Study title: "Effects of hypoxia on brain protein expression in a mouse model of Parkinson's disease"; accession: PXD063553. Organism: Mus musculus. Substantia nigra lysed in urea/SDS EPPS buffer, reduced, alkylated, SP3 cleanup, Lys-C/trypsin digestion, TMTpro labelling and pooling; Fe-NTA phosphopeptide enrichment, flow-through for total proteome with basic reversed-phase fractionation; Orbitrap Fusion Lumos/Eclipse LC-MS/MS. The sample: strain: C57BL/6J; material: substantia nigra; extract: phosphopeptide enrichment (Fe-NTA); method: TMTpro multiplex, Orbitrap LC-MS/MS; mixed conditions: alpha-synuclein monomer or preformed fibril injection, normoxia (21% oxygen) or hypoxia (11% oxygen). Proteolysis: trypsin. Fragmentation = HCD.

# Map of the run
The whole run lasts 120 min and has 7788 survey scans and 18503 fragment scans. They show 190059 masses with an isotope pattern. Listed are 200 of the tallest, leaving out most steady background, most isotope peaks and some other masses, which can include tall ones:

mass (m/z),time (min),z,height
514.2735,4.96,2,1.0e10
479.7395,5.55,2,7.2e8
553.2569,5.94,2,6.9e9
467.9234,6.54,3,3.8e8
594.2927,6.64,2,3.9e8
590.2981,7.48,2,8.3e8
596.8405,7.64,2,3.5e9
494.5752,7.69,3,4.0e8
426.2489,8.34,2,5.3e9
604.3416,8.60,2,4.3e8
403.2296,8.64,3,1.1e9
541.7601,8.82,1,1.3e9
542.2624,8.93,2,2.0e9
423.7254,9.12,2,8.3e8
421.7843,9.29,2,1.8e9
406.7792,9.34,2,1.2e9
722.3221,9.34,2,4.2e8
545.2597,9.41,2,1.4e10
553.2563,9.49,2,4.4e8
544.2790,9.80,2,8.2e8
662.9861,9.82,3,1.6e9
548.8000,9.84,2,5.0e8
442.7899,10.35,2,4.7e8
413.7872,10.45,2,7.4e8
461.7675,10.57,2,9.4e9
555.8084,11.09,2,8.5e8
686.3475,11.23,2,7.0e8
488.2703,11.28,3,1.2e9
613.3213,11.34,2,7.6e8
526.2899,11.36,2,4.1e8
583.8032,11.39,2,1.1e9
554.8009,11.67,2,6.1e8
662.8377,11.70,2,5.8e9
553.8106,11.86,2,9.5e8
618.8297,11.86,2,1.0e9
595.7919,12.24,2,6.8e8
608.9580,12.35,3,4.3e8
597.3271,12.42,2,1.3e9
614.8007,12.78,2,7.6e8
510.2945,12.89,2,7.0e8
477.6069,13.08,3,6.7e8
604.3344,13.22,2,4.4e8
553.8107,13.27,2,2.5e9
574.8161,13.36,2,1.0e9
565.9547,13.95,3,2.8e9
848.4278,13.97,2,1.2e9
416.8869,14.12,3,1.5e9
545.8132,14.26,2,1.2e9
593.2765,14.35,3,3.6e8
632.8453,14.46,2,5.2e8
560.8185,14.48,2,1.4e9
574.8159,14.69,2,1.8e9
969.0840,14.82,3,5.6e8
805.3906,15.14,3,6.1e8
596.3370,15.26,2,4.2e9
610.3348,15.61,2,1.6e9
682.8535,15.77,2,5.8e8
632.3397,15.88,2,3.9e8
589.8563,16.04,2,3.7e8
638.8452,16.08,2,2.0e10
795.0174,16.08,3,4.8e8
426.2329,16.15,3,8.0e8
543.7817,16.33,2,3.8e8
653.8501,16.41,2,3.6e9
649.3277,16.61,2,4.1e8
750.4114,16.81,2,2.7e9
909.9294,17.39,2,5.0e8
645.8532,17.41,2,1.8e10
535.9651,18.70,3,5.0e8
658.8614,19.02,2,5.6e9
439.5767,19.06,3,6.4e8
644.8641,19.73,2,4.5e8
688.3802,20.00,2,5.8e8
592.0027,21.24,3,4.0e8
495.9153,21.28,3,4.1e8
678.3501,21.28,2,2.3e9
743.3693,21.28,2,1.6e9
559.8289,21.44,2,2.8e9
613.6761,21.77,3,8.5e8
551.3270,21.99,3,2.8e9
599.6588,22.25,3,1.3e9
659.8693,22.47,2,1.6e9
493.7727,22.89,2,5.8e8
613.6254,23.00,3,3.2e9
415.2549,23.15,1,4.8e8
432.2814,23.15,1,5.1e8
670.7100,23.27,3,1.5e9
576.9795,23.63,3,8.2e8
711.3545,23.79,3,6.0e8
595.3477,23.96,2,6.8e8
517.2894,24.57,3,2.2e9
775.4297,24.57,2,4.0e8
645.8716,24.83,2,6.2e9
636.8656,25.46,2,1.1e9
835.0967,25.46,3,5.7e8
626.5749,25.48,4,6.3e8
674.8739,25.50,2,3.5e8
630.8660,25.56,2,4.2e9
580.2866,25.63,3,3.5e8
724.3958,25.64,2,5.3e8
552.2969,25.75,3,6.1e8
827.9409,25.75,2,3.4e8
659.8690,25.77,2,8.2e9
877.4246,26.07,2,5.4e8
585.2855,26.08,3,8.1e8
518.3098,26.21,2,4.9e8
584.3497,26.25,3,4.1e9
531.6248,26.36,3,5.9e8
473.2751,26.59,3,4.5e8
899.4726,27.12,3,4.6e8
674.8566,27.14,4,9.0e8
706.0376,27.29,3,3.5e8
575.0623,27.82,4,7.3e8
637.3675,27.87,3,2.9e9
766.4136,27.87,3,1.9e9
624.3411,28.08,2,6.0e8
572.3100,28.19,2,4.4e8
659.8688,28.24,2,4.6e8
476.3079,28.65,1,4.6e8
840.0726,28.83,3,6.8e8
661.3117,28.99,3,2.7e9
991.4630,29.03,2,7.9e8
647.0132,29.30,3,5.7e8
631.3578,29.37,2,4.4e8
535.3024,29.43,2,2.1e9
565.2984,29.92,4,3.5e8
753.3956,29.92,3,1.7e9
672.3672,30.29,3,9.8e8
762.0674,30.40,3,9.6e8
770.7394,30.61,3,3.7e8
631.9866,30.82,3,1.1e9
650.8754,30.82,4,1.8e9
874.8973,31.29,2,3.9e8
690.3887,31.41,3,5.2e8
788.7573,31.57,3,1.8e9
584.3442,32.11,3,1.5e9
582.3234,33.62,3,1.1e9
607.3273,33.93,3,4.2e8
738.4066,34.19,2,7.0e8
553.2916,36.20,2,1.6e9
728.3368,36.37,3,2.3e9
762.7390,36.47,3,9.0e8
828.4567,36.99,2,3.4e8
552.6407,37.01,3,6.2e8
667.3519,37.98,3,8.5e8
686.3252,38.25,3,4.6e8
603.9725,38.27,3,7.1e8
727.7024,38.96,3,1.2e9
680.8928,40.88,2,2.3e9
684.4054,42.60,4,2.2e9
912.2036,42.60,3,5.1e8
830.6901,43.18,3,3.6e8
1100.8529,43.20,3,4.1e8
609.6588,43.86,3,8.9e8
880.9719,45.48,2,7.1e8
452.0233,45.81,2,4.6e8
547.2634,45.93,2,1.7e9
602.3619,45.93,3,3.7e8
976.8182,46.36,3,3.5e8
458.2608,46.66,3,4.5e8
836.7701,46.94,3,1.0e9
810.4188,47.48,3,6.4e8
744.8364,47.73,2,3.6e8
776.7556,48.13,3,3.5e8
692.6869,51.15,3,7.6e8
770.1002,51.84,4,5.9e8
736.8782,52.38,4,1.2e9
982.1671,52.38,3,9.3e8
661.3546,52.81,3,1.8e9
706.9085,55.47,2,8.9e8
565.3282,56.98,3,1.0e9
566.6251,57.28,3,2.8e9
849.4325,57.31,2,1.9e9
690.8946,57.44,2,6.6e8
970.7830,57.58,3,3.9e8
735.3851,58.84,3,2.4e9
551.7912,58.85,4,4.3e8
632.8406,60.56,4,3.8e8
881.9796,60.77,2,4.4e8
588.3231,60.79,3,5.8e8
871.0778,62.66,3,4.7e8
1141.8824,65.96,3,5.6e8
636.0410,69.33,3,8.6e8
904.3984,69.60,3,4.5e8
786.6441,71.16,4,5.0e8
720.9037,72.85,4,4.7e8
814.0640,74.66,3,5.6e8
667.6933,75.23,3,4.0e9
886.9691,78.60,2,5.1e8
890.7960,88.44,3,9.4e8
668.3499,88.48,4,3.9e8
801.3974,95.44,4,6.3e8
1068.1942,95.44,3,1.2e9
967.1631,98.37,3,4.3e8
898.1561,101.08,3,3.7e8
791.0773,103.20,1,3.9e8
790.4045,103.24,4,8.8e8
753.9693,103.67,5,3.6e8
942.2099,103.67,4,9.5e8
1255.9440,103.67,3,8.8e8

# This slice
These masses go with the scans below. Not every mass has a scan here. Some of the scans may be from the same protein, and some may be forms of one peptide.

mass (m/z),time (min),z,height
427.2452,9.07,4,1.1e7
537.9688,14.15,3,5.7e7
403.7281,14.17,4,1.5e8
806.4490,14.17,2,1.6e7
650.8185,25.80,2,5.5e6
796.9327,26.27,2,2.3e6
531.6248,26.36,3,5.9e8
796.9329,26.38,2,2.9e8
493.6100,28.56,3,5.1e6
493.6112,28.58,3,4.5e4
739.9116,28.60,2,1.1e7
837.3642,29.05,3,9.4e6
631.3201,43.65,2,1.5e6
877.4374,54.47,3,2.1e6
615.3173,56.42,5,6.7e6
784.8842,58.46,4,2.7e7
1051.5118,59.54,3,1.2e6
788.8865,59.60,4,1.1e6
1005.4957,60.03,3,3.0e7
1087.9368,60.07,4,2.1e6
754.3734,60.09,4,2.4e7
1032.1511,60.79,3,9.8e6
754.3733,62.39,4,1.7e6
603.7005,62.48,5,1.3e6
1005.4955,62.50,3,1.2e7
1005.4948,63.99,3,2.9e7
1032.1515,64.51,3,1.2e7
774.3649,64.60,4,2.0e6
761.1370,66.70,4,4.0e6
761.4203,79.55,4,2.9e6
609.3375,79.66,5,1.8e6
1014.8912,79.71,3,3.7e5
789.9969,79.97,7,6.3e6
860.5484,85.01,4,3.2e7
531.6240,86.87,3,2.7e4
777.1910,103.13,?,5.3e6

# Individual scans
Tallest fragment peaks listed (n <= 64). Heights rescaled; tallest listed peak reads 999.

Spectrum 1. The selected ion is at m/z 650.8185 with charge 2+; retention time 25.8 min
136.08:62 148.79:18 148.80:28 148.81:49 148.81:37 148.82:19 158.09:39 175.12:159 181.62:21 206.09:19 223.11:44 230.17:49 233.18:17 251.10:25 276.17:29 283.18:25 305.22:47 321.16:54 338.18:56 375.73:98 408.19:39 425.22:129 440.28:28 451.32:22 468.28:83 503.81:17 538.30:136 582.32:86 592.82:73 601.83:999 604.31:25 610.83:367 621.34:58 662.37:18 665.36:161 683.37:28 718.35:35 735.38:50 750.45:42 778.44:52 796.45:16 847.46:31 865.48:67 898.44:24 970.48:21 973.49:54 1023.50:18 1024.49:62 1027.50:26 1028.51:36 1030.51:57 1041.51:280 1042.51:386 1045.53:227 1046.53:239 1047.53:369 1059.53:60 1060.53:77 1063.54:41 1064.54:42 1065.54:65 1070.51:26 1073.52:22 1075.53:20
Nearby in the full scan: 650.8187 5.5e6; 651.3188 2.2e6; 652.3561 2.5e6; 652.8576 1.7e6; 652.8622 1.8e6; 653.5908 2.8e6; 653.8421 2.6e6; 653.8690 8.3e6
What each peak is: y1 175.12, y2 338.18, y3 425.22, y4 538.30, b1 468.28, b2 582.32, y1-NH3 158.09, y2-NH3 321.16, y3-NH3 408.19, y5-H3PO4 621.34, y6-H3PO4 735.38, b3-H3PO4 665.36, b4-H3PO4 778.44, b5-H3PO4 865.48, a1 440.28, prec-H3PO4^2+ 601.83, int SY-CO 223.11, int SY 251.10, imm Y 136.08, tag ion 305.22
Proposed sequence: (+304.21)-YNT(+79.97)ISYR
Match probability: 99%
From: Ermin (Ermn, Q5EBJ4)

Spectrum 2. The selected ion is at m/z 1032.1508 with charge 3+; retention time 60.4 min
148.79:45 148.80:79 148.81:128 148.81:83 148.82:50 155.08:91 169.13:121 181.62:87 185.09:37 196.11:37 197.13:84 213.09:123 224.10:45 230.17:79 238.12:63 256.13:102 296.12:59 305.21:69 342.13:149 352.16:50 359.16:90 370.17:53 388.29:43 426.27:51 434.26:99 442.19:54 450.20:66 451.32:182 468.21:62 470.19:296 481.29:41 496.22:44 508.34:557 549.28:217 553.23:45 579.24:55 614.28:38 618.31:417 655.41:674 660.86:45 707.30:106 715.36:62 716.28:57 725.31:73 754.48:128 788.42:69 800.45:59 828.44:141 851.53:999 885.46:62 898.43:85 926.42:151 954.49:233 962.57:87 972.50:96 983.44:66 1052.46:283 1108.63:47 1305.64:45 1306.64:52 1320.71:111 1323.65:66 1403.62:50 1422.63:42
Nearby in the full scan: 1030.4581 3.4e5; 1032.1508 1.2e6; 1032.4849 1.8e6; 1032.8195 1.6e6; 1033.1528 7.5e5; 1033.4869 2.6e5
What each peak is: y1 451.32, y2 508.34, y3 655.41, y4 754.48, y5 851.53, y5^2+ 426.27, y7 1108.63, y9 1320.71, y9^2+ 660.86, y12^2+ 788.42, b1 434.26, b2 549.28, b3 716.28, b5 926.42, b6 983.44, y6-NH3 962.57, b3-H3PO4 618.31, b4-H3PO4 715.36, b5-H3PO4 828.44, b6-H3PO4 885.46, b7-H3PO4 972.50, b7-H2O 1052.46, a5 898.43, int PG 155.08, int PV-CO 169.13, int SP 185.09, int PV 197.13, int PD 213.09, int PGT-H2O 238.12, int PGT 256.13, int PDE 342.13, int PGTPD 468.21, int PDEQ 470.19, tag ion 305.21
Proposed sequence: (+304.21)-EDS(+79.97)PLGSPGS(+79.97)QPGTPDEQPVFGK(+304.21)
Match probability: 55%
Not ruled out: (+304.21)-EDS(+79.97)PLGS(+79.97)PGSQPGTPDEQPVFGK(+304.21) [35%]; (+304.21)-EDS(+79.97)PLGSPGSQPGT(+79.97)PDEQPVFGK(+304.21) [5%]
From: Ermin (Ermn, Q5EBJ4)

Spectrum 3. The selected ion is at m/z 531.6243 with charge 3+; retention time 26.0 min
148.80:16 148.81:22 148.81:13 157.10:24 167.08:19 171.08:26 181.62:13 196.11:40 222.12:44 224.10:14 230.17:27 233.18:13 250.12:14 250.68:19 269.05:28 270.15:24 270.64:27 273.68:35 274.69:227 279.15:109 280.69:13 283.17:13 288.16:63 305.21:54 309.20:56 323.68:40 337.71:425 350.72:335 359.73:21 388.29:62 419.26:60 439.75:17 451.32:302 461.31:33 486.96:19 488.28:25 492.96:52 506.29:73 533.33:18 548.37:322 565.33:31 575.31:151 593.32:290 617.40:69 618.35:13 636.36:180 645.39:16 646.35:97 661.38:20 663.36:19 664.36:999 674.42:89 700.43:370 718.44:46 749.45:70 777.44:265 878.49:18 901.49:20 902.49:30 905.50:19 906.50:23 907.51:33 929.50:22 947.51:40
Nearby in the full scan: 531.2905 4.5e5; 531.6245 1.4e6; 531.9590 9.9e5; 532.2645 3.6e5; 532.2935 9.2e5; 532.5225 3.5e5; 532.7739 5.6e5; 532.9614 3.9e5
What each peak is: y1 451.32, y2 548.37, y2^2+ 274.69, y5 929.50, b1 419.26, b2 506.29, b3 593.32, b4 664.36, b5 777.44, b6 878.49, y3-H3PO4 617.40, y3-H3PO4^2+ 309.20, y4-H3PO4 718.44, y4-H3PO4^2+ 359.73, b2-H2O 488.28, b3-H2O 575.31, b4-H2O 646.35, b7-H3PO4 947.51, a3 565.33, a4 636.36, a5 749.45, int TS(+79.97) 269.05, tag ion 305.21
Proposed sequence: (+304.21)-NSSAITS(+79.97)PK(+304.21)
Match probability: 99%
From: Calcium/calmodulin-dependent protein kinase type II subunit beta (Camk2b, P28652)

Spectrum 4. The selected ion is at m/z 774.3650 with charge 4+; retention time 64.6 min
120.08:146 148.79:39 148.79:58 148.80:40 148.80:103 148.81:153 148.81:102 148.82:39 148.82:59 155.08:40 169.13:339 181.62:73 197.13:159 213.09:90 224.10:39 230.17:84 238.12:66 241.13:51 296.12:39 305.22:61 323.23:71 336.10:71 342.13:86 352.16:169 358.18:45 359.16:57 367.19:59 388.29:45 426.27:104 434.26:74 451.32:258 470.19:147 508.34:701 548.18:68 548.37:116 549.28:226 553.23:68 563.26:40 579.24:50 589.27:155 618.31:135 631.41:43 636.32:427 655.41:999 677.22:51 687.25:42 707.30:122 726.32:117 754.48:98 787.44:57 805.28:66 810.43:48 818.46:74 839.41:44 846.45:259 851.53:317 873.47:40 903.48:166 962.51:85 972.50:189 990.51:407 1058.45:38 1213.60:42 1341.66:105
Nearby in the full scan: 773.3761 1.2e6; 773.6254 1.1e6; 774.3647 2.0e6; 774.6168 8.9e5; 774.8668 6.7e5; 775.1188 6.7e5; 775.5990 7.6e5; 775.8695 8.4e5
What each peak is: y1 451.32, y2 508.34, y3 655.41, y4 754.48, y5 851.53, y5^2+ 426.27, b1 434.26, b2 549.28, b3 636.32, b5 846.45, b6 903.48, b7 990.51, b3-H2O 618.31, b7-H2O 972.50, b10-H3PO4 1213.60, b11-H3PO4 1341.66, a5 818.46, a7 962.51, int PG 155.08, int PV-CO 169.13, int PV 197.13, int PD 213.09, int PGT(+79.97) 336.10, int PDE 342.13, int PDEQ 470.19, int PGT(+79.97)PD 548.18, int PGT(+79.97)PDE 677.22, imm F 120.08, tag ion 305.22
Proposed sequence: (+304.21)-EDSPLGSPGS(+79.97)QPGT(+79.97)PDEQPVFGK(+304.21)
Match probability: 90%
Not ruled out: (+304.21)-EDSPLGS(+79.97)PGSQPGT(+79.97)PDEQPVFGK(+304.21) [5%]
From: Ermin (Ermn, Q5EBJ4)

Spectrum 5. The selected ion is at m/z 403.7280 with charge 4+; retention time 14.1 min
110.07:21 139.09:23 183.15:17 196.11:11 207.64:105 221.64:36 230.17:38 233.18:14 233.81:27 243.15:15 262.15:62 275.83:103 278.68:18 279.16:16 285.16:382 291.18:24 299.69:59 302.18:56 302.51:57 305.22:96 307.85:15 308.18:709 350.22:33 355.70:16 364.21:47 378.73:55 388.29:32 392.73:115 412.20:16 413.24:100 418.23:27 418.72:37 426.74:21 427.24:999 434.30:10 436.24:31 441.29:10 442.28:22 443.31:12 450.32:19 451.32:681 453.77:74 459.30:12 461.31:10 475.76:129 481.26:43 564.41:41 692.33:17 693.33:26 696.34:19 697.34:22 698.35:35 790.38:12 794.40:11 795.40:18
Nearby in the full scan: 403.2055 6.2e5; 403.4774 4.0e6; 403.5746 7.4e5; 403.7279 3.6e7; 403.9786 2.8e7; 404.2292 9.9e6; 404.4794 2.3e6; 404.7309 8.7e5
What each peak is: y1 451.32, y2 564.41, b1 442.28, b1^2+ 221.64, b2^2+ 299.69, b3^2+ 364.21, b3^3+ 243.15, b4^2+ 392.73, b4^3+ 262.15, y1-NH3 434.30, b2-NH3^2+ 291.18, b3-NH3^2+ 355.70, b5-H3PO4^2+ 427.24, b6-H3PO4^2+ 475.76, imm H 110.07, tag ion 305.22
Proposed sequence: (+304.21)-HREGS(+79.97)PLK(+304.21)
Match probability: 99%
From: Ermin (Ermn, Q5EBJ4)

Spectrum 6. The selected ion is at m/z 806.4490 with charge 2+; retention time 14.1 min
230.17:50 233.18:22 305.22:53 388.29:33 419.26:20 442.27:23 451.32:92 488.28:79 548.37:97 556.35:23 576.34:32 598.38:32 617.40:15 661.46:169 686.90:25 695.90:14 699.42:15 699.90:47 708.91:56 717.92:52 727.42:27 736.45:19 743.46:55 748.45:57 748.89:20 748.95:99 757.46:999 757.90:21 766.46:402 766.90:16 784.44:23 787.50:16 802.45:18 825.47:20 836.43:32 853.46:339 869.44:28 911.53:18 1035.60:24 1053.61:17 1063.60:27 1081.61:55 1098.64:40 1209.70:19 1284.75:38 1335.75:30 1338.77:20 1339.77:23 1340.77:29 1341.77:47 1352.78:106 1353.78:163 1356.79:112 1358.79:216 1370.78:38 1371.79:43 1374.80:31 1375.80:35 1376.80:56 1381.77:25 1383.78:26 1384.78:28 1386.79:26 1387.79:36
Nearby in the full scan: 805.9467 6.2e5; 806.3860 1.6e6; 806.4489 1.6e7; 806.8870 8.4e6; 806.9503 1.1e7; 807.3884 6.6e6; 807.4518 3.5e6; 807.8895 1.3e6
What each peak is: y1 451.32, y3 661.46, b1 442.27, b2 598.38, b3 727.42, b4 784.44, y5-H3PO4 787.50, b5-H3PO4 853.46, b7-H3PO4 1063.60, a3 699.42, prec-H3PO4^2+ 757.46, tag ion 305.22
Proposed sequence: (+304.21)-HREGS(+79.97)PLK(+304.21)
Match probability: 99%
From: Ermin (Ermn, Q5EBJ4)

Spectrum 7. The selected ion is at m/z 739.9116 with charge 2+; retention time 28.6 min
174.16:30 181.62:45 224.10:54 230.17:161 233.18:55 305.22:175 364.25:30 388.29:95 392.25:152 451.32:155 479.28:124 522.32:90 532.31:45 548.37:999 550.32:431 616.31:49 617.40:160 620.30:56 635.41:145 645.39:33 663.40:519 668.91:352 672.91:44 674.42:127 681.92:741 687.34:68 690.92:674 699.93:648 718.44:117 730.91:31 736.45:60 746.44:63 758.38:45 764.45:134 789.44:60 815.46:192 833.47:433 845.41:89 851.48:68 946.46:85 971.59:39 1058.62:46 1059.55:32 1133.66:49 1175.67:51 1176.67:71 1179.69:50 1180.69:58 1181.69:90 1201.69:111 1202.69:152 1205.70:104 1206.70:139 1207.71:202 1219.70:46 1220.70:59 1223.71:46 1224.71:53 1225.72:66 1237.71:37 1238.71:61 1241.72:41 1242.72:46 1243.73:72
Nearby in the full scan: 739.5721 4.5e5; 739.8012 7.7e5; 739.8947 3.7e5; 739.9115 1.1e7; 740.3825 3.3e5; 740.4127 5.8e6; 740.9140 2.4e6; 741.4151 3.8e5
Against scan 3, the neutral mass is about 114.04 Da lighter. Recurring here: scan 3's y1 and y2. Moved by the same mass: scan 3's b2 to 392.25 (b1 here), b3 to 479.28 (b2 here), b4 to 550.32 (b3 here), b5 to 663.40 (b4 here), b6 to 764.45 (b5 here).
What each peak is: y1 451.32, y2 548.37, b1 392.25, b2 479.28, b3 550.32, b4 663.40, b5 764.45, y3-H3PO4 617.40, y4-H3PO4 718.44, b3-H2O 532.31, b4-H2O 645.39, b5-H2O 746.44, b6-H3PO4 833.47, a1 364.25, a3 522.32, a4 635.41, a5 736.45, prec-H3PO4^2+ 690.92, prec-H2O^2+ 730.91, tag ion 305.22
Proposed sequence: (+304.21)-SSAITS(+79.97)PK(+304.21)
Match probability: 95%
From: Calcium/calmodulin-dependent protein kinase type II subunit beta (Camk2b, P28652)

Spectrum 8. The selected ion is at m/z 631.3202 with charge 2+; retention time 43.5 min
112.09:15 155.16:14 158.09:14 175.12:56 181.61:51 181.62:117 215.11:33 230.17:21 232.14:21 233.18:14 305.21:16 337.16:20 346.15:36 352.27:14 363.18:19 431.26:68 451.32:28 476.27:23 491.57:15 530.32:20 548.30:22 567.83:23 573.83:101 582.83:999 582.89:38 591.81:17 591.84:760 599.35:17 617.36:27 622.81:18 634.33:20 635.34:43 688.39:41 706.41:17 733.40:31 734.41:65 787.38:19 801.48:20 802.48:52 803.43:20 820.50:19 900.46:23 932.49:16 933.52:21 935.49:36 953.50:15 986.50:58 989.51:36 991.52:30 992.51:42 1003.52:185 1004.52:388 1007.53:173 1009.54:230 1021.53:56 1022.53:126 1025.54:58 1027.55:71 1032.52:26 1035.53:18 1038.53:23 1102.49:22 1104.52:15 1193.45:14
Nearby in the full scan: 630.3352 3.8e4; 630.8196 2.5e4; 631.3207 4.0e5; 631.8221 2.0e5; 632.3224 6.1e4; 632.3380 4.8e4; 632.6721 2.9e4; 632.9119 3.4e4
What each peak is: y1 175.12, y2 232.14, y3 363.18, y4 476.27, y6 634.33, y7 733.40, y1-NH3 158.09, y2-NH3 215.11, y3-NH3 346.15, b2-H3PO4 431.26, b3-H3PO4 530.32, b4-H3PO4 617.36, b5-H3PO4 688.39, b6-H3PO4 801.48, imm R-NH3 112.09, tag ion 305.21
Proposed sequence: (+304.21)-GS(+79.97)VSALMGR
Match probability: 90%
From: Cullin-4A (Cul4a, Q3TCH7)

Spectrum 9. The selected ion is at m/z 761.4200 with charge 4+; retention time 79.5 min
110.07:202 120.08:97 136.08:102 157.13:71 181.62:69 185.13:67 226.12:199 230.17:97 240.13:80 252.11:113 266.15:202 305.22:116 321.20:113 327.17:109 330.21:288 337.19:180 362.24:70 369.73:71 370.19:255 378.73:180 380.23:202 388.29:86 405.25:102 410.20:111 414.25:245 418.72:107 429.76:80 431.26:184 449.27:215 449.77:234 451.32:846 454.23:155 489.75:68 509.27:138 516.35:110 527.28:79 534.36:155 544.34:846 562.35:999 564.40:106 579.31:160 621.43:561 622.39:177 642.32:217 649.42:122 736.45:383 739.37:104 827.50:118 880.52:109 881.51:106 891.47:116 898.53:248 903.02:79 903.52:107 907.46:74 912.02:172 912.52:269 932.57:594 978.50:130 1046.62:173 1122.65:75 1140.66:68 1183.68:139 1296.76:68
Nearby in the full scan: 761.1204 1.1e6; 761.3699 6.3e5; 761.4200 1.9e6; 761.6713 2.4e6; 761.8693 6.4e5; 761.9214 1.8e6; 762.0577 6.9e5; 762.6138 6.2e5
What each peak is: y1 451.32, y2 564.40, y3 621.43, y4 736.45, y6 932.57, y7 1046.62, y8 1183.68, y9 1296.76, y14^2+ 912.02, b1 362.24, b3 642.32, b4 739.37, b6 907.46, b7 978.50, y14-H2O^2+ 903.02, b2-H3PO4 431.26, b3-H3PO4 544.34, b7-H3PO4 880.52, b9-H3PO4 1122.65, int AL-CO 157.13, int AL 185.13, int PQ 226.12, int PAA 240.13, int HN 252.11, int PPA 266.15, int PQT 327.17, int PPAA 337.19, int PQTTV 527.28, int PPAALE 579.31, imm H 110.07, tag ion 305.22, y14-H2O^2+ M+1 903.52, y14^2+ M+1 912.52
Proposed sequence: (+304.21)-GS(+79.97)LPPAALEPQTTVIHNPVDGIK(+304.21)
Match probability: 99%
From: Calcium/calmodulin-dependent protein kinase type II subunit beta (Camk2b, P28652)

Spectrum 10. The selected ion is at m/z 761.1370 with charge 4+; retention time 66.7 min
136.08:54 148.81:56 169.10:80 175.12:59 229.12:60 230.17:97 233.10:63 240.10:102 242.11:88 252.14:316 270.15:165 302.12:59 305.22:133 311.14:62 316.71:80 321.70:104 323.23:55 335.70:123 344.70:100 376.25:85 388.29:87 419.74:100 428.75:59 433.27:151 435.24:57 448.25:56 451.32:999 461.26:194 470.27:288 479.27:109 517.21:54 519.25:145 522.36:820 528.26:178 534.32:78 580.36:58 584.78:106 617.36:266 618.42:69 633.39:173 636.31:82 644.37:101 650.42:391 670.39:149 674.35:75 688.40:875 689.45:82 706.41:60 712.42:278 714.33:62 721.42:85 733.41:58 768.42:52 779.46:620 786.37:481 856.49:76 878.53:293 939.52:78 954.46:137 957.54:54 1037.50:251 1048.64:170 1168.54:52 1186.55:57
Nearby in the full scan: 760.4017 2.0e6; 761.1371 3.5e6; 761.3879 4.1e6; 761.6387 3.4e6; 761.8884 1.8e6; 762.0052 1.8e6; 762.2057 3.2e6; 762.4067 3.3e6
What each peak is: y1 451.32, y2 522.36, y3 650.42, y4 779.46, y5 878.53, y7 1048.64, b1 433.27, b2 534.32, b4 786.37, b6 954.46, b8 1186.55, y3-NH3 633.39, b3-H3PO4 617.36, b4-H3PO4 688.40, b6-H3PO4 856.49, b7-H3PO4 957.54, b7-H2O 1037.50, b8-H2O 1168.54, int AP 169.10, int VE 229.12, int TM 233.10, int PAT-H2O 252.14, int PAT 270.15, int LVEQ 470.27, tag ion 305.22
Proposed sequence: (+304.21)-QTT(+79.97)APATMSTAASGTTMGLVEQAK(+304.21)
Match probability: 90%
Not ruled out: (+304.21)-QT(+79.97)TAPATMSTAASGTTMGLVEQAK(+304.21) [10%]
From: Calcium/calmodulin-dependent protein kinase type II subunit beta (Camk2b, P28652)

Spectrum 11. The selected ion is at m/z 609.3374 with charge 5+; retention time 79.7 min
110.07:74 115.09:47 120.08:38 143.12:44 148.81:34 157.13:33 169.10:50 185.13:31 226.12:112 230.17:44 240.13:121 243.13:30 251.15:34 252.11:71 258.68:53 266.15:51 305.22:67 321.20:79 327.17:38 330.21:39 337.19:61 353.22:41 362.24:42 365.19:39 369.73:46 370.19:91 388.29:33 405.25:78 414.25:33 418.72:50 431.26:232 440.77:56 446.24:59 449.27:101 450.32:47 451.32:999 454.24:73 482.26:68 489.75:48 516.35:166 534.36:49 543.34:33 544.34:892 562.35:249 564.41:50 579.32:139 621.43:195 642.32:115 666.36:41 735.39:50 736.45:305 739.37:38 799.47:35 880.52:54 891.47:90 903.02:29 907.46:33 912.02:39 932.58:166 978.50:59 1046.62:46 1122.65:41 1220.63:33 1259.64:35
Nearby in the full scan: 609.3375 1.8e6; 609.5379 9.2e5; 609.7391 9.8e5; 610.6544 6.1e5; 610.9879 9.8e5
Same neutral mass as scan 9, in a different charge state and at about the same time. Recurring here: scan 9's b7, y1, y2, y3, y4, y6, y7 and y14^2+.
What each peak is: y1 451.32, y2 564.41, y3 621.43, y4 736.45, y6 932.58, y7 1046.62, y12^2+ 799.47, y14^2+ 912.02, b1 362.24, b3 642.32, b4 739.37, b6 907.46, b7 978.50, b9 1220.63, y14-H2O^2+ 903.02, b2-H3PO4 431.26, b3-H3PO4 544.34, b7-H3PO4 880.52, b9-H3PO4 1122.65, int AL-CO 157.13, int PA 169.10, int AL 185.13, int PQ 226.12, int PAA 240.13, int LE 243.13, int IH 251.15, int HN 252.11, int PPA 266.15, int PQT 327.17, int PPAA 337.19, int PAAL 353.22, int IHN 365.19, int PAALE 482.26, int PPAALE 579.32, imm H 110.07, tag ion 305.22
Proposed sequence: (+304.21)-GS(+79.97)LPPAALEPQTTVIHNPVDGIK(+304.21)
Match probability: 99%
From: Calcium/calmodulin-dependent protein kinase type II subunit beta (Camk2b, P28652)

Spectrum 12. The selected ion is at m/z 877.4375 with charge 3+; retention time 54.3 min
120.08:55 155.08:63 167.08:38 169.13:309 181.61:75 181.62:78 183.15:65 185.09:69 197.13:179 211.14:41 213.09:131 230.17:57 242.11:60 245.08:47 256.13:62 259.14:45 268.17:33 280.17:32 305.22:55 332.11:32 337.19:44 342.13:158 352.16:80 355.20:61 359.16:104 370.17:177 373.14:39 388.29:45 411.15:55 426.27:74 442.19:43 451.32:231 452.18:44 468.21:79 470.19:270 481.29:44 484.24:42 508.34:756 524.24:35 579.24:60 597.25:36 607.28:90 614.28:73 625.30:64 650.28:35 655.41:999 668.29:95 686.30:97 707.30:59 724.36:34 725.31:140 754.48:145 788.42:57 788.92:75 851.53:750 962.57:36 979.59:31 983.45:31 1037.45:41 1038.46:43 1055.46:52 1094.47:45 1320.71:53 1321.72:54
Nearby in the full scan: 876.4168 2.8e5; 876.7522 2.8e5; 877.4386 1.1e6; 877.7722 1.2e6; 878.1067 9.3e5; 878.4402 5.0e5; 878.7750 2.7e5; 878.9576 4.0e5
Against scan 4, the neutral mass is about 464.14 Da lighter. Shared peaks include that scan's y1, y2, y3, y4, y5 and y5^2+.
What each peak is: y1 451.32, y2 508.34, y3 655.41, y4 754.48, y5 851.53, y5^2+ 426.27, y6 979.59, y9 1320.71, y12^2+ 788.42, b2 245.08, b3 332.11, b7 686.30, b11 1055.46, y6-NH3 962.57, b4-H2O 411.15, b5-H2O 524.24, b7-H2O 668.29, b11-H2O 1037.45, int PG 155.08, int SP-H2O 167.08, int PV-CO 169.13, int PL-CO 183.15, int SP 185.09, int PV 197.13, int PL 211.14, int PD 213.09, int GSP 242.11, int PGT 256.13, int PLG 268.17, int PDE 342.13, int SPLG 355.20, int PGSQ 370.17, int DEQ 373.14, int PGTPD 468.21, int PDEQ 470.19, int PGTPDE 597.25, imm F 120.08, tag ion 305.22, y12^2+ M+1 788.92, b11-H2O M+1 1038.46, y9 M+1 1321.72
Proposed sequence: EDSPLGSPGSQPGTPDEQPVFGK(+304.21)
Match probability: 98%
From: Ermin (Ermn, Q5EBJ4)

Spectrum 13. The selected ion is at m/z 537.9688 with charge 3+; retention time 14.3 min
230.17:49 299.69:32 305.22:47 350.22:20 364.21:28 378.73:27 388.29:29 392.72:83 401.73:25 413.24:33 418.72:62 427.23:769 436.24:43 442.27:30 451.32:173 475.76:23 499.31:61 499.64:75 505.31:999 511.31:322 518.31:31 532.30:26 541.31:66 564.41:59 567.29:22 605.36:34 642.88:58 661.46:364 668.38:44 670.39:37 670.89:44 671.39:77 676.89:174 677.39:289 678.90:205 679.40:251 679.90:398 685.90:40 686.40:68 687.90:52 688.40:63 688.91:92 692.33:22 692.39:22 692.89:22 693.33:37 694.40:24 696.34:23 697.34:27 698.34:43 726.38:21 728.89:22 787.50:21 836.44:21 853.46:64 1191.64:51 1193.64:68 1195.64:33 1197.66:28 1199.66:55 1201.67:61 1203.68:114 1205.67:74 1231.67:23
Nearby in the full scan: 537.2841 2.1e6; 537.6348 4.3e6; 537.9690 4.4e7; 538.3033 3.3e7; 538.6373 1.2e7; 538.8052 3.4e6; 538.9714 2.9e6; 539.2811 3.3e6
Same neutral mass as scan 6, in a different charge state and at about the same time. Recurring here: scan 6's b1, y1 and y3.
What each peak is: y1 451.32, y2 564.41, y3 661.46, b1 442.27, b2^2+ 299.69, b3^2+ 364.21, b4^2+ 392.72, y5-H3PO4 787.50, b5-H3PO4 853.46, b5-H3PO4^2+ 427.23, b6-H3PO4^2+ 475.76, b7-H3PO4^2+ 532.30, prec-H3PO4^3+ 505.31, tag ion 305.22
Proposed sequence: (+304.21)-HREGS(+79.97)PLK(+304.21)
Match probability: 99%
From: Ermin (Ermn, Q5EBJ4)

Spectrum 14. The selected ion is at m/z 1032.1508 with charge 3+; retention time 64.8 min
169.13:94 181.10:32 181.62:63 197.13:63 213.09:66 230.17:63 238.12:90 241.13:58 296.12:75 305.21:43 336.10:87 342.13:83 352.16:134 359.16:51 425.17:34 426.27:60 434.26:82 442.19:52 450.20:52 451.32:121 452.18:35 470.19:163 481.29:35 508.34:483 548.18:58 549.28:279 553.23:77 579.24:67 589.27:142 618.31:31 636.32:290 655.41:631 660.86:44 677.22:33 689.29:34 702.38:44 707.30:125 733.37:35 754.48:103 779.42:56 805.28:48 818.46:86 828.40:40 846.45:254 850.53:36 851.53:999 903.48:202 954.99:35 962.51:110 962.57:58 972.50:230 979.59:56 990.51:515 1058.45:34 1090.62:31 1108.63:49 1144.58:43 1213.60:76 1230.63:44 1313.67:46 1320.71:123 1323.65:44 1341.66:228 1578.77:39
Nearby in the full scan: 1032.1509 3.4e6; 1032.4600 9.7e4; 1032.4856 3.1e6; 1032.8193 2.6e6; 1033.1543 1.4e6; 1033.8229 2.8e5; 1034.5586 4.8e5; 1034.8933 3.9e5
Same neutral mass as scan 4, in a different charge state and at about the same time. Shared peaks include scan 4's b6, b7, y1, y2, y3, y4, y5 and y5^2+.
What each peak is: y1 451.32, y2 508.34, y3 655.41, y4 754.48, y5 851.53, y5^2+ 426.27, y6 979.59, y7 1108.63, y9 1320.71, y9^2+ 660.86, y12^2+ 828.40, b1 434.26, b2 549.28, b3 636.32, b4 733.37, b5 846.45, b6 903.48, b7 990.51, b9 1144.58, y6-NH3 962.57, y7-H2O 1090.62, y10-H3PO4^2+ 702.38, y12-H3PO4^2+ 779.42, b3-H2O 618.31, b7-H2O 972.50, b10-H3PO4 1213.60, b11-H3PO4 1341.66, a5 818.46, a7 962.51, int PV-CO 169.13, int PV 197.13, int PD 213.09, int PGT(+79.97) 336.10, int PDE 342.13, int PDEQ 470.19, int PGT(+79.97)PD 548.18, int PGT(+79.97)PDE 677.22, tag ion 305.21
Proposed sequence: (+304.21)-EDSPLGSPGS(+79.97)QPGT(+79.97)PDEQPVFGK(+304.21)
Match probability: 99%
From: Ermin (Ermn, Q5EBJ4)

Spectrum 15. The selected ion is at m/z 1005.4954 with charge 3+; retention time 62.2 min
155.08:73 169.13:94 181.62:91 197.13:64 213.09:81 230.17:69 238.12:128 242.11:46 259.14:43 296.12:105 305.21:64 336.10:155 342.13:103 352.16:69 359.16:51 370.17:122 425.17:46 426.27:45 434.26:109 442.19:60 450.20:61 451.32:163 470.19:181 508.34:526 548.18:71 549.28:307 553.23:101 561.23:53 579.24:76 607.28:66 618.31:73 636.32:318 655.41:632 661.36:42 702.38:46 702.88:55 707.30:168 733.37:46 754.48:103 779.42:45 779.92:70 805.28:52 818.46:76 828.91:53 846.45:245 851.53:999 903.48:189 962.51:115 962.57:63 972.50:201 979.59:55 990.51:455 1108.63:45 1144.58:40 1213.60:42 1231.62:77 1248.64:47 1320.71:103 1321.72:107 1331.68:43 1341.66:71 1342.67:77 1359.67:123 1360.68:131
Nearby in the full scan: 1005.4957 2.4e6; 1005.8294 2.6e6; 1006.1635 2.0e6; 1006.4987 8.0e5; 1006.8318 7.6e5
Relative to scan 14, this peptide measures about 79.97 Da lighter. Shared peaks include scan 14's y2, y3, y4, y5, y5^2+, y6, y7 and y9.
What each peak is: y1 451.32, y2 508.34, y3 655.41, y4 754.48, y5 851.53, y5^2+ 426.27, y6 979.59, y7 1108.63, y9 1320.71, b1 434.26, b2 549.28, b3 636.32, b4 733.37, b5 846.45, b6 903.48, b7 990.51, b9 1144.58, b10 1231.62, b11 1359.67, y6-NH3 962.57, y10-H3PO4^2+ 702.38, y12-H3PO4^2+ 779.42, b3-H2O 618.31, b7-H2O 972.50, b10-H2O 1213.60, b11-H2O 1341.66, a5 818.46, a7 962.51, a11 1331.68, int PG 155.08, int PV-CO 169.13, int PV 197.13, int PD 213.09, int GSP 242.11, int PGT(+79.97) 336.10, int PDE 342.13, int PGSQ 370.17, int PDEQ 470.19, int PGT(+79.97)PD 548.18, tag ion 305.21, y10-H3PO4^2+ M+1 702.88, y12-H3PO4^2+ M+1 779.92, y9 M+1 1321.72, b11-H2O M+1 1342.67, b11 M+1 1360.68
Proposed sequence: (+304.21)-EDSPLGSPGSQPGT(+79.97)PDEQPVFGK(+304.21)
Match probability: 99%
From: Ermin (Ermn, Q5EBJ4)

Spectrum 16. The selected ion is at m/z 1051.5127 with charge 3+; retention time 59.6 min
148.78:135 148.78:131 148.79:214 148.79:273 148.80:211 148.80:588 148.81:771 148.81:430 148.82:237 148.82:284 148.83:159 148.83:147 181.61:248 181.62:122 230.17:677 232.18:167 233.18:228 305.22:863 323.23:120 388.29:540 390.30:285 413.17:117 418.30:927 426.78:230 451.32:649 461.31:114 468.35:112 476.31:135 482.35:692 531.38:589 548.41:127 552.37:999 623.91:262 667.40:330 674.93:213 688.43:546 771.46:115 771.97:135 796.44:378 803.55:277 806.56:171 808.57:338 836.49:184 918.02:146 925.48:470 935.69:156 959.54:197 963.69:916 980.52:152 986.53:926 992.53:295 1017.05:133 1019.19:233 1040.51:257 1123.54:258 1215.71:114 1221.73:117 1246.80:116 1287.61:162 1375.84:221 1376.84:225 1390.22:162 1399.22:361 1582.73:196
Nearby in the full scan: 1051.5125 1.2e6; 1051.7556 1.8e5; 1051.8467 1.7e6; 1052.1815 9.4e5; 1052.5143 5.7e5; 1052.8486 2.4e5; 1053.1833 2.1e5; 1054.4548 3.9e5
What each peak is: y1 451.32, y2 552.37, y3 667.40, y4 796.44, y5 925.48, y6 1040.51, b1 418.30, b2 531.38, b3 963.69, b3^2+ 482.35, b6 1246.80, b6^2+ 623.91, b7 1375.84, b7^2+ 688.43, y7-H3PO4 1123.54, b9-H3PO4^2+ 771.46, a1 390.30, a3 935.69, int PGEE 413.17, tag ion 305.22, b9-H3PO4^2+ M+1 771.97, b7 M+1 1376.84
Proposed sequence: (+304.21)-LLK(+304.21)PGEEPS(+79.97)EYT(+79.97)DEEDTK(+304.21)
Match probability: 85%
Not ruled out: (+304.21)-LLK(+304.21)PGEEPS(+79.97)EY(+79.97)TDEEDTK(+304.21) [10%]
From: Membrane-associated progesterone receptor component 2 (Pgrmc2, Q80UU9)

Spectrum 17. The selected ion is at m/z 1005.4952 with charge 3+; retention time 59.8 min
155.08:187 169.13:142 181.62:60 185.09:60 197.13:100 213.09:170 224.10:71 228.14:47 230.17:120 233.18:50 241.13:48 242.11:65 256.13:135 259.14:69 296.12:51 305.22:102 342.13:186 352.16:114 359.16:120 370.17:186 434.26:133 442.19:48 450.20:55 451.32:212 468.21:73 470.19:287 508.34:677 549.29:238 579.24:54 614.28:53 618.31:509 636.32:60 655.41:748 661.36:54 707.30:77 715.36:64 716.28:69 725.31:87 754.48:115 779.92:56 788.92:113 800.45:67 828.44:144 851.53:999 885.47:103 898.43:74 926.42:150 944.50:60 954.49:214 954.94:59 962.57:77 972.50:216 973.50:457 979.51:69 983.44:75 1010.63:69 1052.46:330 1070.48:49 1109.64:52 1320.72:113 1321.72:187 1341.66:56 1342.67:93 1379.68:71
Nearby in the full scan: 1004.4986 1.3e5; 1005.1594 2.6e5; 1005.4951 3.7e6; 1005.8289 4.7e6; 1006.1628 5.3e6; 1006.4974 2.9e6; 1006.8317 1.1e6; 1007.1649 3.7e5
The same precursor as scan 15, but 2 min earlier. A modification may sit on another residue here, which would move the fragments between the two sites. The peaks in common include scan 15's b1, b2, y1, y2, y3, y4, y5 and y9.
What each peak is: y1 451.32, y2 508.34, y3 655.41, y4 754.48, y5 851.53, y9 1320.72, b1 434.26, b2 549.29, b3 716.28, b5 926.42, b6 983.44, b7 1070.48, y6-NH3 962.57, b3-H3PO4 618.31, b4-H3PO4 715.36, b5-H3PO4 828.44, b6-H3PO4 885.47, b7-H3PO4 972.50, b7-H2O 1052.46, b11-H3PO4 1341.66, a5 898.43, int PG 155.08, int PV-CO 169.13, int SP 185.09, int PV 197.13, int PD 213.09, int GSP-H2O 224.10, int GSP 242.11, int PGT 256.13, int PDE 342.13, int PGSQ 370.17, int PGTPD 468.21, int PDEQ 470.19, tag ion 305.22
Proposed sequence: (+304.21)-EDS(+79.97)PLGSPGSQPGTPDEQPVFGK(+304.21)
Match probability: 99%
From: Ermin (Ermn, Q5EBJ4)

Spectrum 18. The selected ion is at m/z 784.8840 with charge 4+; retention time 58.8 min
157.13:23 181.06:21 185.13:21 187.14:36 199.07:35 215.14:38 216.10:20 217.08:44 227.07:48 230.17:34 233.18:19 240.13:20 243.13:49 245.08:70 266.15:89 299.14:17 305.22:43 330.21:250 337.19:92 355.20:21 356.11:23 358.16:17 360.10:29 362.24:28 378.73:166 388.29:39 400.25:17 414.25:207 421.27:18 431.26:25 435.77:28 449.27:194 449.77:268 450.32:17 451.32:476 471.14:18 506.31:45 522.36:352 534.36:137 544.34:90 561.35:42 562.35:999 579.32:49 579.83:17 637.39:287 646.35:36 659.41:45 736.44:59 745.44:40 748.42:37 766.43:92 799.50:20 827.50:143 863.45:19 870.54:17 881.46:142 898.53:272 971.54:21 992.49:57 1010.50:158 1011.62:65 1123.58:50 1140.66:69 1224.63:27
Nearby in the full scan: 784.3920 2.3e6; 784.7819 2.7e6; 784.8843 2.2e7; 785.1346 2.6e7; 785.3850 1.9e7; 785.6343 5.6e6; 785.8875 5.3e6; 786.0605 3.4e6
What each peak is: y1 451.32, y2 522.36, y3 637.39, y4 766.43, y5 881.46, y6 1010.50, y7 1123.58, y8 1224.63, b1 362.24, b2 449.27, b3 562.35, b4 659.41, b6 827.50, b7 898.53, b8 1011.62, b9 1140.66, y4-H2O 748.42, y5-H2O 863.45, y6-H2O 992.49, b2-H2O 431.26, b3-H2O 544.34, a2 421.27, a3 534.36, a6 799.50, a7 870.54, int AL-CO 157.13, int AL 185.13, int TI-CO 187.14, int ES-H2O 199.07, int TI 215.14, int TN 216.10, int ES 217.08, int ED-H2O 227.07, int PAA 240.13, int LE 243.13, int ED 245.08, int PPA 266.15, int PPAA 337.19, int IED 358.16, int DED 360.10, int PPAALE 579.32, tag ion 305.22
Proposed sequence: (+304.21)-GSLPPAALESS(+79.97)DSTNTTIEDEDAK(+304.21)
Match probability: 30%
Not ruled out: (+304.21)-GSLPPAALESSDS(+79.97)TNTTIEDEDAK(+304.21) [25%]; (+304.21)-GSLPPAALES(+79.97)SDSTNTTIEDEDAK(+304.21) [25%]; (+304.21)-GSLPPAALESSDST(+79.97)NTTIEDEDAK(+304.21) [10%]
From: a variant or close relative of Calcium/calmodulin-dependent protein kinase type II subunit beta (Camk2b, P28652)

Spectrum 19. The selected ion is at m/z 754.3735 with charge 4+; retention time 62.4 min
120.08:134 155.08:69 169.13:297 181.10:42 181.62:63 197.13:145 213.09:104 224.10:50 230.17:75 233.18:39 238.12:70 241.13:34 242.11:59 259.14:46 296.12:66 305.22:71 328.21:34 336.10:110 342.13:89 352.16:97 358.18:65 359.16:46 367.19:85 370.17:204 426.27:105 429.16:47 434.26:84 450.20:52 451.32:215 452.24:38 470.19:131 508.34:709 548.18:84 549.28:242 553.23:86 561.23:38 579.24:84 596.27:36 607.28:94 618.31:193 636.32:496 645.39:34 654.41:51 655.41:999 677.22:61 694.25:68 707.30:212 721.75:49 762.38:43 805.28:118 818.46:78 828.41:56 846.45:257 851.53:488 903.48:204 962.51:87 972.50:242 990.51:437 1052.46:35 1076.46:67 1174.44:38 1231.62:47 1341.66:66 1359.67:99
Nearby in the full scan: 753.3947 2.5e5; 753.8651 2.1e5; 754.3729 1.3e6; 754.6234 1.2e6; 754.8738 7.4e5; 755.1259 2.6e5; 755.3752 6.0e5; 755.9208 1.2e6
Same neutral mass as scan 15, at another charge and at about the same time. Shared peaks include scan 15's b7, b10, b11, y1, y2, y3, y5 and y5^2+.
What each peak is: y1 451.32, y2 508.34, y3 655.41, y3^2+ 328.21, y5 851.53, y5^2+ 426.27, y12^2+ 828.41, b1 434.26, b2 549.28, b3 636.32, b5 846.45, b6 903.48, b7 990.51, b10 1231.62, b11 1359.67, b3-H2O 618.31, b7-H2O 972.50, b11-H2O 1341.66, a5 818.46, a7 962.51, int PG 155.08, int PV-CO 169.13, int PV 197.13, int PD 213.09, int GSP-H2O 224.10, int GSP 242.11, int PGT(+79.97) 336.10, int PDE 342.13, int PGSQ 370.17, int PDEQ 470.19, int PGT(+79.97)PD 548.18, int PGT(+79.97)PDE 677.22, imm F 120.08, tag ion 305.22
Proposed sequence: (+304.21)-EDSPLGSPGSQPGT(+79.97)PDEQPVFGK(+304.21)
Match probability: 99%
From: Ermin (Ermn, Q5EBJ4)

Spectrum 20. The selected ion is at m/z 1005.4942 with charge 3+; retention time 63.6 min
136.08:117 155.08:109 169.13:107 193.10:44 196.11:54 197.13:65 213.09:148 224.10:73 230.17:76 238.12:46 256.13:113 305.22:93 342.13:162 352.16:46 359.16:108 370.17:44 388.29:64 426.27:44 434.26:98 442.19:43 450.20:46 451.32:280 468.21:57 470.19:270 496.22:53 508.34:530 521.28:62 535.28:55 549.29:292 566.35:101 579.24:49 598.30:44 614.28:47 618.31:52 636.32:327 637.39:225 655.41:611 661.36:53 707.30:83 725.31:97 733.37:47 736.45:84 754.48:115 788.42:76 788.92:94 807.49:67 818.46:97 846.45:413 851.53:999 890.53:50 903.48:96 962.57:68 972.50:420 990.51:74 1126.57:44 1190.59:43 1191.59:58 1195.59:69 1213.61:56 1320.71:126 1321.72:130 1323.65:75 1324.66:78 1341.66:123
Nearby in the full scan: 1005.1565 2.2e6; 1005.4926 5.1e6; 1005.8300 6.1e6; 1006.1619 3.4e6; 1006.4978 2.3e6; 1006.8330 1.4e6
Same precursor as scan 17, but 4 min later. A modification may sit on another residue here, which would move the fragments between the two sites. Shared peaks include scan 17's b1, b2, y1, y2, y3, y4, y5 and y9.
What each peak is: y1 451.32, y2 508.34, y3 655.41, y4 754.48, y5 851.53, y5^2+ 426.27, y9 1320.71, y12^2+ 788.42, b1 434.26, b2 549.29, b3 636.32, b4 733.37, b5 846.45, b6 903.48, y6-NH3 962.57, b3-H2O 618.31, b7-H3PO4 972.50, b9-H3PO4 1126.57, b10-H3PO4 1213.61, b11-H3PO4 1341.66, a5 818.46, int PG 155.08, int PV-CO 169.13, int PV 197.13, int PD 213.09, int PGT-H2O 238.12, int PGT 256.13, int PDE 342.13, int PGSQ 370.17, int PGTPD 468.21, int PDEQ 470.19, tag ion 305.22, y12^2+ M+1 788.92, y9 M+1 1321.72
Proposed sequence: (+304.21)-EDSPLGS(+79.97)PGSQPGTPDEQPVFGK(+304.21)
Match probability: 80%
Not ruled out: (+304.21)-EDSPLGSPGS(+79.97)QPGTPDEQPVFGK(+304.21) [15%]
From: Ermin (Ermn, Q5EBJ4)

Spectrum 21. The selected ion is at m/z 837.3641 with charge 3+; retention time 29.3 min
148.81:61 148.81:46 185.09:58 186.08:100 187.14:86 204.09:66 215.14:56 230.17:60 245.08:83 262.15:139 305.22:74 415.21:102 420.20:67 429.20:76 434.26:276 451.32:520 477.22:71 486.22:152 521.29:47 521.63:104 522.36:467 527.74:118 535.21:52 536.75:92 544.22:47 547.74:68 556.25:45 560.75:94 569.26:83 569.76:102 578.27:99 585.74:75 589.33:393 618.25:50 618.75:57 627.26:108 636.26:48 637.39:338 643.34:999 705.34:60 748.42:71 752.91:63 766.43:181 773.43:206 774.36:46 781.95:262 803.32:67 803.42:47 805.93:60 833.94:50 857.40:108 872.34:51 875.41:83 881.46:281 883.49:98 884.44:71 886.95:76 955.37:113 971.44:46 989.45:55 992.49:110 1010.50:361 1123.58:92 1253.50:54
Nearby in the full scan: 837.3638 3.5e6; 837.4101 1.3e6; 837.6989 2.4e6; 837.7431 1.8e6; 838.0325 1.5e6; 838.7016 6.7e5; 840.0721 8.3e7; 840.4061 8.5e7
What each peak is: y1 451.32, y2 522.36, y3 637.39, y4 766.43, y5 881.46, y6 1010.50, y7 1123.58, b1 434.26, b2 521.29, b4 803.32, y4-H2O 748.42, y6-H2O 992.49, b4-H3PO4 705.34, b5-H3PO4 872.34, tag ion 305.22
Proposed sequence: (+304.21)-ESS(+79.97)DS(+79.97)TNTTIEDEDAK(+304.21)
Match probability: 75%
Not ruled out: (+304.21)-ESS(+79.97)DST(+79.97)NTTIEDEDAK(+304.21) [15%]; (+304.21)-ES(+79.97)SDS(+79.97)TNTTIEDEDAK(+304.21) [5%]
From: Calcium/calmodulin-dependent protein kinase type II subunit beta (Camk2b, P28652)

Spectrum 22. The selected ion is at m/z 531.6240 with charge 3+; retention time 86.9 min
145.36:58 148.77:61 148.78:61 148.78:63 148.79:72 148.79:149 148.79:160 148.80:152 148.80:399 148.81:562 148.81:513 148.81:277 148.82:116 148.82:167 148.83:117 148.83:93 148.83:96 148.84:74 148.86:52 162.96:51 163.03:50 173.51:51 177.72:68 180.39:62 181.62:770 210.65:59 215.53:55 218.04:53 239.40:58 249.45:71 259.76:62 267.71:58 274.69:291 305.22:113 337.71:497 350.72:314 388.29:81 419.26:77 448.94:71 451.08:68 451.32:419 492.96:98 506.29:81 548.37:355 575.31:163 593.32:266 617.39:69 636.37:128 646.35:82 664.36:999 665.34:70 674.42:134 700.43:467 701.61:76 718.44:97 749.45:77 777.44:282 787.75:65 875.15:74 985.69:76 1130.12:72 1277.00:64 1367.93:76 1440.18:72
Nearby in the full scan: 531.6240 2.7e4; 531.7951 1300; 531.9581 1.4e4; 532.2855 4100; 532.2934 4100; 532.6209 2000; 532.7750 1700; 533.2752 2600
The same precursor as scan 3, but 61 min later. Shared peaks include scan 3's b1, b2, b3, b4, b5, y1, y2 and y2^2+.
What each peak is: y1 451.32, y2 548.37, y2^2+ 274.69, b1 419.26, b2 506.29, b3 593.32, b4 664.36, b5 777.44, y3-H3PO4 617.39, y4-H3PO4 718.44, b3-H2O 575.31, b4-H2O 646.35, a4 636.37, a5 749.45, tag ion 305.22
Proposed sequence: (+304.21)-NSSAITS(+79.97)PK(+304.21)
Match probability: 90%
Not ruled out: (+304.21)-NSSAIT(+79.97)SPK(+304.21) [5%]
From: Calcium/calmodulin-dependent protein kinase type II subunit beta (Camk2b, P28652)

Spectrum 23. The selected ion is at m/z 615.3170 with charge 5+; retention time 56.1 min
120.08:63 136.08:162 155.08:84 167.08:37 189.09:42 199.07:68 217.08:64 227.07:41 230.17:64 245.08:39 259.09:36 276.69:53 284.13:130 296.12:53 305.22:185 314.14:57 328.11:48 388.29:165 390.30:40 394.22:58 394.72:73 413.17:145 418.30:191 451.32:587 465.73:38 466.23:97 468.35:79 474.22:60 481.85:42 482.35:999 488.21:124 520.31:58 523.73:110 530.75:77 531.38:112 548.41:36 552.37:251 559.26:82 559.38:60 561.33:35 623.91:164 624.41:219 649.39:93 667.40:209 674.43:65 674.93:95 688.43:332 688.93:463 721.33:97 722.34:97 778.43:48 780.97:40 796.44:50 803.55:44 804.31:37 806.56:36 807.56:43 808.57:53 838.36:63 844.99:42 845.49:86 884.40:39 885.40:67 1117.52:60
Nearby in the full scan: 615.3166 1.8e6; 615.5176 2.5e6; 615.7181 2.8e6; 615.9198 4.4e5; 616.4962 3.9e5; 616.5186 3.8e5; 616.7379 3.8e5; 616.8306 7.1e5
Compared with scan 16, the neutral mass is about 79.97 Da lighter. Shared peaks include that scan's b2, b3^2+, b6^2+, b7^2+, y1, y2, y3 and y4.
What each peak is: y1 451.32, y2 552.37, y2^2+ 276.69, y3 667.40, y4 796.44, b1 418.30, b2 531.38, b3^2+ 482.35, b5^2+ 559.38, b6^2+ 623.91, b7^2+ 688.43, b10^2+ 844.99, y3-H2O 649.39, y4-H2O 778.43, a1 390.30, int PG 155.08, int SE-CO 189.09, int SE-H2O 199.07, int SE 217.08, int DE-H2O 227.07, int DE 245.08, int EE 259.09, int PGE 284.13, int EPS-H2O 296.12, int EPS 314.14, int PGEE 413.17, imm Y 136.08, tag ion 305.22, b6^2+ M+1 624.41, b7^2+ M+1 688.93
Proposed sequence: (+304.21)-LLK(+304.21)PGEEPSEY(+79.97)TDEEDTK(+304.21)
Match probability: 55%
Not ruled out: (+304.21)-LLK(+304.21)PGEEPSEYT(+79.97)DEEDTK(+304.21) [35%]; (+304.21)-LLK(+304.21)PGEEPS(+79.97)EYTDEEDTK(+304.21) [10%]
From: Membrane-associated progesterone receptor component 2 (Pgrmc2, Q80UU9)

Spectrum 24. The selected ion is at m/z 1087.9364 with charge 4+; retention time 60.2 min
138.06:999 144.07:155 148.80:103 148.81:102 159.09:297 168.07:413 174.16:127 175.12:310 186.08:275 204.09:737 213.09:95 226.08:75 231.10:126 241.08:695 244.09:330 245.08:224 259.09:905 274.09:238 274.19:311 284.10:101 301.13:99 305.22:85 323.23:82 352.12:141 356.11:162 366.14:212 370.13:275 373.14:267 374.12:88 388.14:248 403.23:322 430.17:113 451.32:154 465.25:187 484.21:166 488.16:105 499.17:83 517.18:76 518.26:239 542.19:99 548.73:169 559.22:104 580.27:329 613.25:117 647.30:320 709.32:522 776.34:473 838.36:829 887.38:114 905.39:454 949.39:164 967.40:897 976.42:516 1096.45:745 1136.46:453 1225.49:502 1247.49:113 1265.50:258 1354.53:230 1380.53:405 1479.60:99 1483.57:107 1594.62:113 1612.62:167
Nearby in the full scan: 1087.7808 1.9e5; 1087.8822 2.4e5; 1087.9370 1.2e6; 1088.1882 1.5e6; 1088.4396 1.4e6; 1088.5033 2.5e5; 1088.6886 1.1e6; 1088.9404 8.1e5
What each peak is: y1 175.12, y2 274.19, y3 403.23, y4 518.26, y5 647.30, y6 776.34, y7 905.39, y8 976.42, y9 1136.46, y10 1265.50, y11 1380.53, y12 1479.60, y13 1594.62, b1 465.25, b2 580.27, b3 709.32, b4 838.36, b5 967.40, b6 1096.45, b7 1225.49, b8 1354.53, b9 1483.57, b10 1612.62, y7-H2O 887.38, y10-H2O 1247.49, b5-H2O 949.39, int NE-H2O 226.08, int EE-CO 231.10, int EE-H2O 241.08, int NE 244.09, int DE 245.08, int EE 259.09, int WN 301.13, int DEE-H2O 356.11, int EEE-H2O 370.13, int NEE 373.14, int DEE 374.12, int EEE 388.14, int WNE 430.17, int NEED 488.16, int EEEE 517.18, int WNEE 559.22, imm W 159.09, tag ion 305.22
Proposed sequence: (+304.21)-C(+57.02)DEEEEEEEEVWNEEINEEDVDEC(+57.02)AEEEDEVR
Match probability: 99%
From: Ermin (Ermn, Q5EBJ4)

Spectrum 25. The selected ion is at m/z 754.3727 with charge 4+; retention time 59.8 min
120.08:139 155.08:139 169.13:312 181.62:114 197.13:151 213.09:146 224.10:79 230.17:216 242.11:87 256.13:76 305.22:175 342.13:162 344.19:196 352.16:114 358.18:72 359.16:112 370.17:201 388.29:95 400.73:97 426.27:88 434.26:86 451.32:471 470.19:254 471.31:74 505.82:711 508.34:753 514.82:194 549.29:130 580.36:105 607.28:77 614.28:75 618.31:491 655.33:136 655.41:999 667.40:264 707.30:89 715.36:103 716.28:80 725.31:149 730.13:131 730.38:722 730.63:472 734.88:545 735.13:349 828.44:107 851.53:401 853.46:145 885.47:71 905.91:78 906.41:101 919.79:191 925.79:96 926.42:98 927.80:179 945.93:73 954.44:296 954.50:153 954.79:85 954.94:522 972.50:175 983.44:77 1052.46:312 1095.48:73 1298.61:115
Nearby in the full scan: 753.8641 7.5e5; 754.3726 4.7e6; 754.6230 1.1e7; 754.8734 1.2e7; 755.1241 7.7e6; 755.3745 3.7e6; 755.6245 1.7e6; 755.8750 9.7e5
Same neutral mass as scan 17, at another charge and at about the same time. Recurring here: that scan's b2, b3, b5, b6, y1, y2, y3 and y5.
What each peak is: y1 451.32, y2 508.34, y3 655.41, y5 851.53, y5^2+ 426.27, b1 434.26, b2 549.29, b3 716.28, b5 926.42, b6 983.44, b3-H3PO4 618.31, b4-H3PO4 715.36, b5-H3PO4 828.44, b6-H3PO4 885.47, b7-H3PO4 972.50, b7-H2O 1052.46, int GSP-H2O 224.10, int GSP 242.11, int PGT 256.13, int PDE 342.13, int PGSQ 370.17, int PDEQ 470.19, imm F 120.08, tag ion 305.22
Proposed sequence: (+304.21)-EDS(+79.97)PLGSPGSQPGTPDEQPVFGK(+304.21)
Match probability: 99%
From: Ermin (Ermn, Q5EBJ4)

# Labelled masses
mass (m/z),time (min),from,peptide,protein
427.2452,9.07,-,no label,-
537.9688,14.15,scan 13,(+304.21)-HREGS(+79.97)PLK(+304.21),Ermn
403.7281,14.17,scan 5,(+304.21)-HREGS(+79.97)PLK(+304.21),Ermn
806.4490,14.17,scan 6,(+304.21)-HREGS(+79.97)PLK(+304.21),Ermn
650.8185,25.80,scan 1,(+304.21)-YNT(+79.97)ISYR,Ermn
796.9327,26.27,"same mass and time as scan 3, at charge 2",(+304.21)-NSSAITS(+79.97)PK(+304.21),Camk2b
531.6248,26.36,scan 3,(+304.21)-NSSAITS(+79.97)PK(+304.21),Camk2b
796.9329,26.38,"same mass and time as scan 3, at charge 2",(+304.21)-NSSAITS(+79.97)PK(+304.21),Camk2b
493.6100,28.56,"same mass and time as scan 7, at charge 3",(+304.21)-SSAITS(+79.97)PK(+304.21),Camk2b
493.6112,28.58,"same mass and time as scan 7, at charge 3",(+304.21)-SSAITS(+79.97)PK(+304.21),Camk2b
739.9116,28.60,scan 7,(+304.21)-SSAITS(+79.97)PK(+304.21),Camk2b
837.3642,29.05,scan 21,(+304.21)-ESS(+79.97)DS(+79.97)TNTTIEDEDAK(+304.21) (site uncertain),Camk2b
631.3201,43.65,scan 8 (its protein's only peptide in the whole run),(+304.21)-GS(+79.97)VSALMGR,Cul4a (rests on one peptide)
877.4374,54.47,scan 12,EDSPLGSPGSQPGTPDEQPVFGK(+304.21),Ermn
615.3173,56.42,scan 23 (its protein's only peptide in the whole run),(+304.21)-LLK(+304.21)PGEEPSEY(+79.97)TDEEDTK(+304.21) (site uncertain),Pgrmc2 (rests on one peptide)
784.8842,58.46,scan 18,(+304.21)-GSLPPAALESS(+79.97)DSTNTTIEDEDAK(+304.21) (site uncertain),a variant or close relative of Camk2b
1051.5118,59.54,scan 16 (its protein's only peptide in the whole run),(+304.21)-LLK(+304.21)PGEEPS(+79.97)EYT(+79.97)DEEDTK(+304.21) (site uncertain),Pgrmc2 (rests on one peptide)
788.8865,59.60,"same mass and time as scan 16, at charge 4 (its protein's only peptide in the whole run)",(+304.21)-LLK(+304.21)PGEEPS(+79.97)EYT(+79.97)DEEDTK(+304.21) (site uncertain),Pgrmc2 (rests on one peptide)
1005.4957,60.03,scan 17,(+304.21)-EDS(+79.97)PLGSPGSQPGTPDEQPVFGK(+304.21),Ermn
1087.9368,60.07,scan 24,(+304.21)-C(+57.02)DEEEEEEEEVWNEEINEEDVDEC(+57.02)AEEEDEVR,Ermn
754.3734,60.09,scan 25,(+304.21)-EDS(+79.97)PLGSPGSQPGTPDEQPVFGK(+304.21),Ermn
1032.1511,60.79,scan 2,(+304.21)-EDS(+79.97)PLGSPGS(+79.97)QPGTPDEQPVFGK(+304.21) (site uncertain),Ermn
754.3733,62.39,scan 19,(+304.21)-EDSPLGSPGSQPGT(+79.97)PDEQPVFGK(+304.21),Ermn
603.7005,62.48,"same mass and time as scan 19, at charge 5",(+304.21)-EDSPLGSPGSQPGT(+79.97)PDEQPVFGK(+304.21),Ermn
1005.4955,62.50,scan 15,(+304.21)-EDSPLGSPGSQPGT(+79.97)PDEQPVFGK(+304.21),Ermn
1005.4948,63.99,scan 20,(+304.21)-EDSPLGS(+79.97)PGSQPGTPDEQPVFGK(+304.21) (site uncertain),Ermn
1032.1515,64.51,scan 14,(+304.21)-EDSPLGSPGS(+79.97)QPGT(+79.97)PDEQPVFGK(+304.21),Ermn
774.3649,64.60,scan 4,(+304.21)-EDSPLGSPGS(+79.97)QPGT(+79.97)PDEQPVFGK(+304.21) (site uncertain),Ermn
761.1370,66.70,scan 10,(+304.21)-QTT(+79.97)APATMSTAASGTTMGLVEQAK(+304.21) (site uncertain),Camk2b
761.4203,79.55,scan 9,(+304.21)-GS(+79.97)LPPAALEPQTTVIHNPVDGIK(+304.21),Camk2b
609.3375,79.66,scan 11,(+304.21)-GS(+79.97)LPPAALEPQTTVIHNPVDGIK(+304.21),Camk2b
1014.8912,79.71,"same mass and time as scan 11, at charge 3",(+304.21)-GS(+79.97)LPPAALEPQTTVIHNPVDGIK(+304.21),Camk2b
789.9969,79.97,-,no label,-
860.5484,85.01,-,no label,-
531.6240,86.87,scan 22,(+304.21)-NSSAITS(+79.97)PK(+304.21) (site uncertain),Camk2b
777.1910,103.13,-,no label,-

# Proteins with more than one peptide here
- Scans 1, 2, 4, 5, 6, 12, 13, 14, 15, 17, 19, 20, 24 and 25: 4 peptides of Ermin (Ermn, Q5EBJ4). These scans cover residues 168-199, 207-214, 221-243 and 255-261 of its 281 residues.
- Scans 3, 7, 9, 10, 11, 18, 21 and 22: 6 peptides of Calcium/calmodulin-dependent protein kinase type II subunit beta (Camk2b, P28652) or of its close relatives.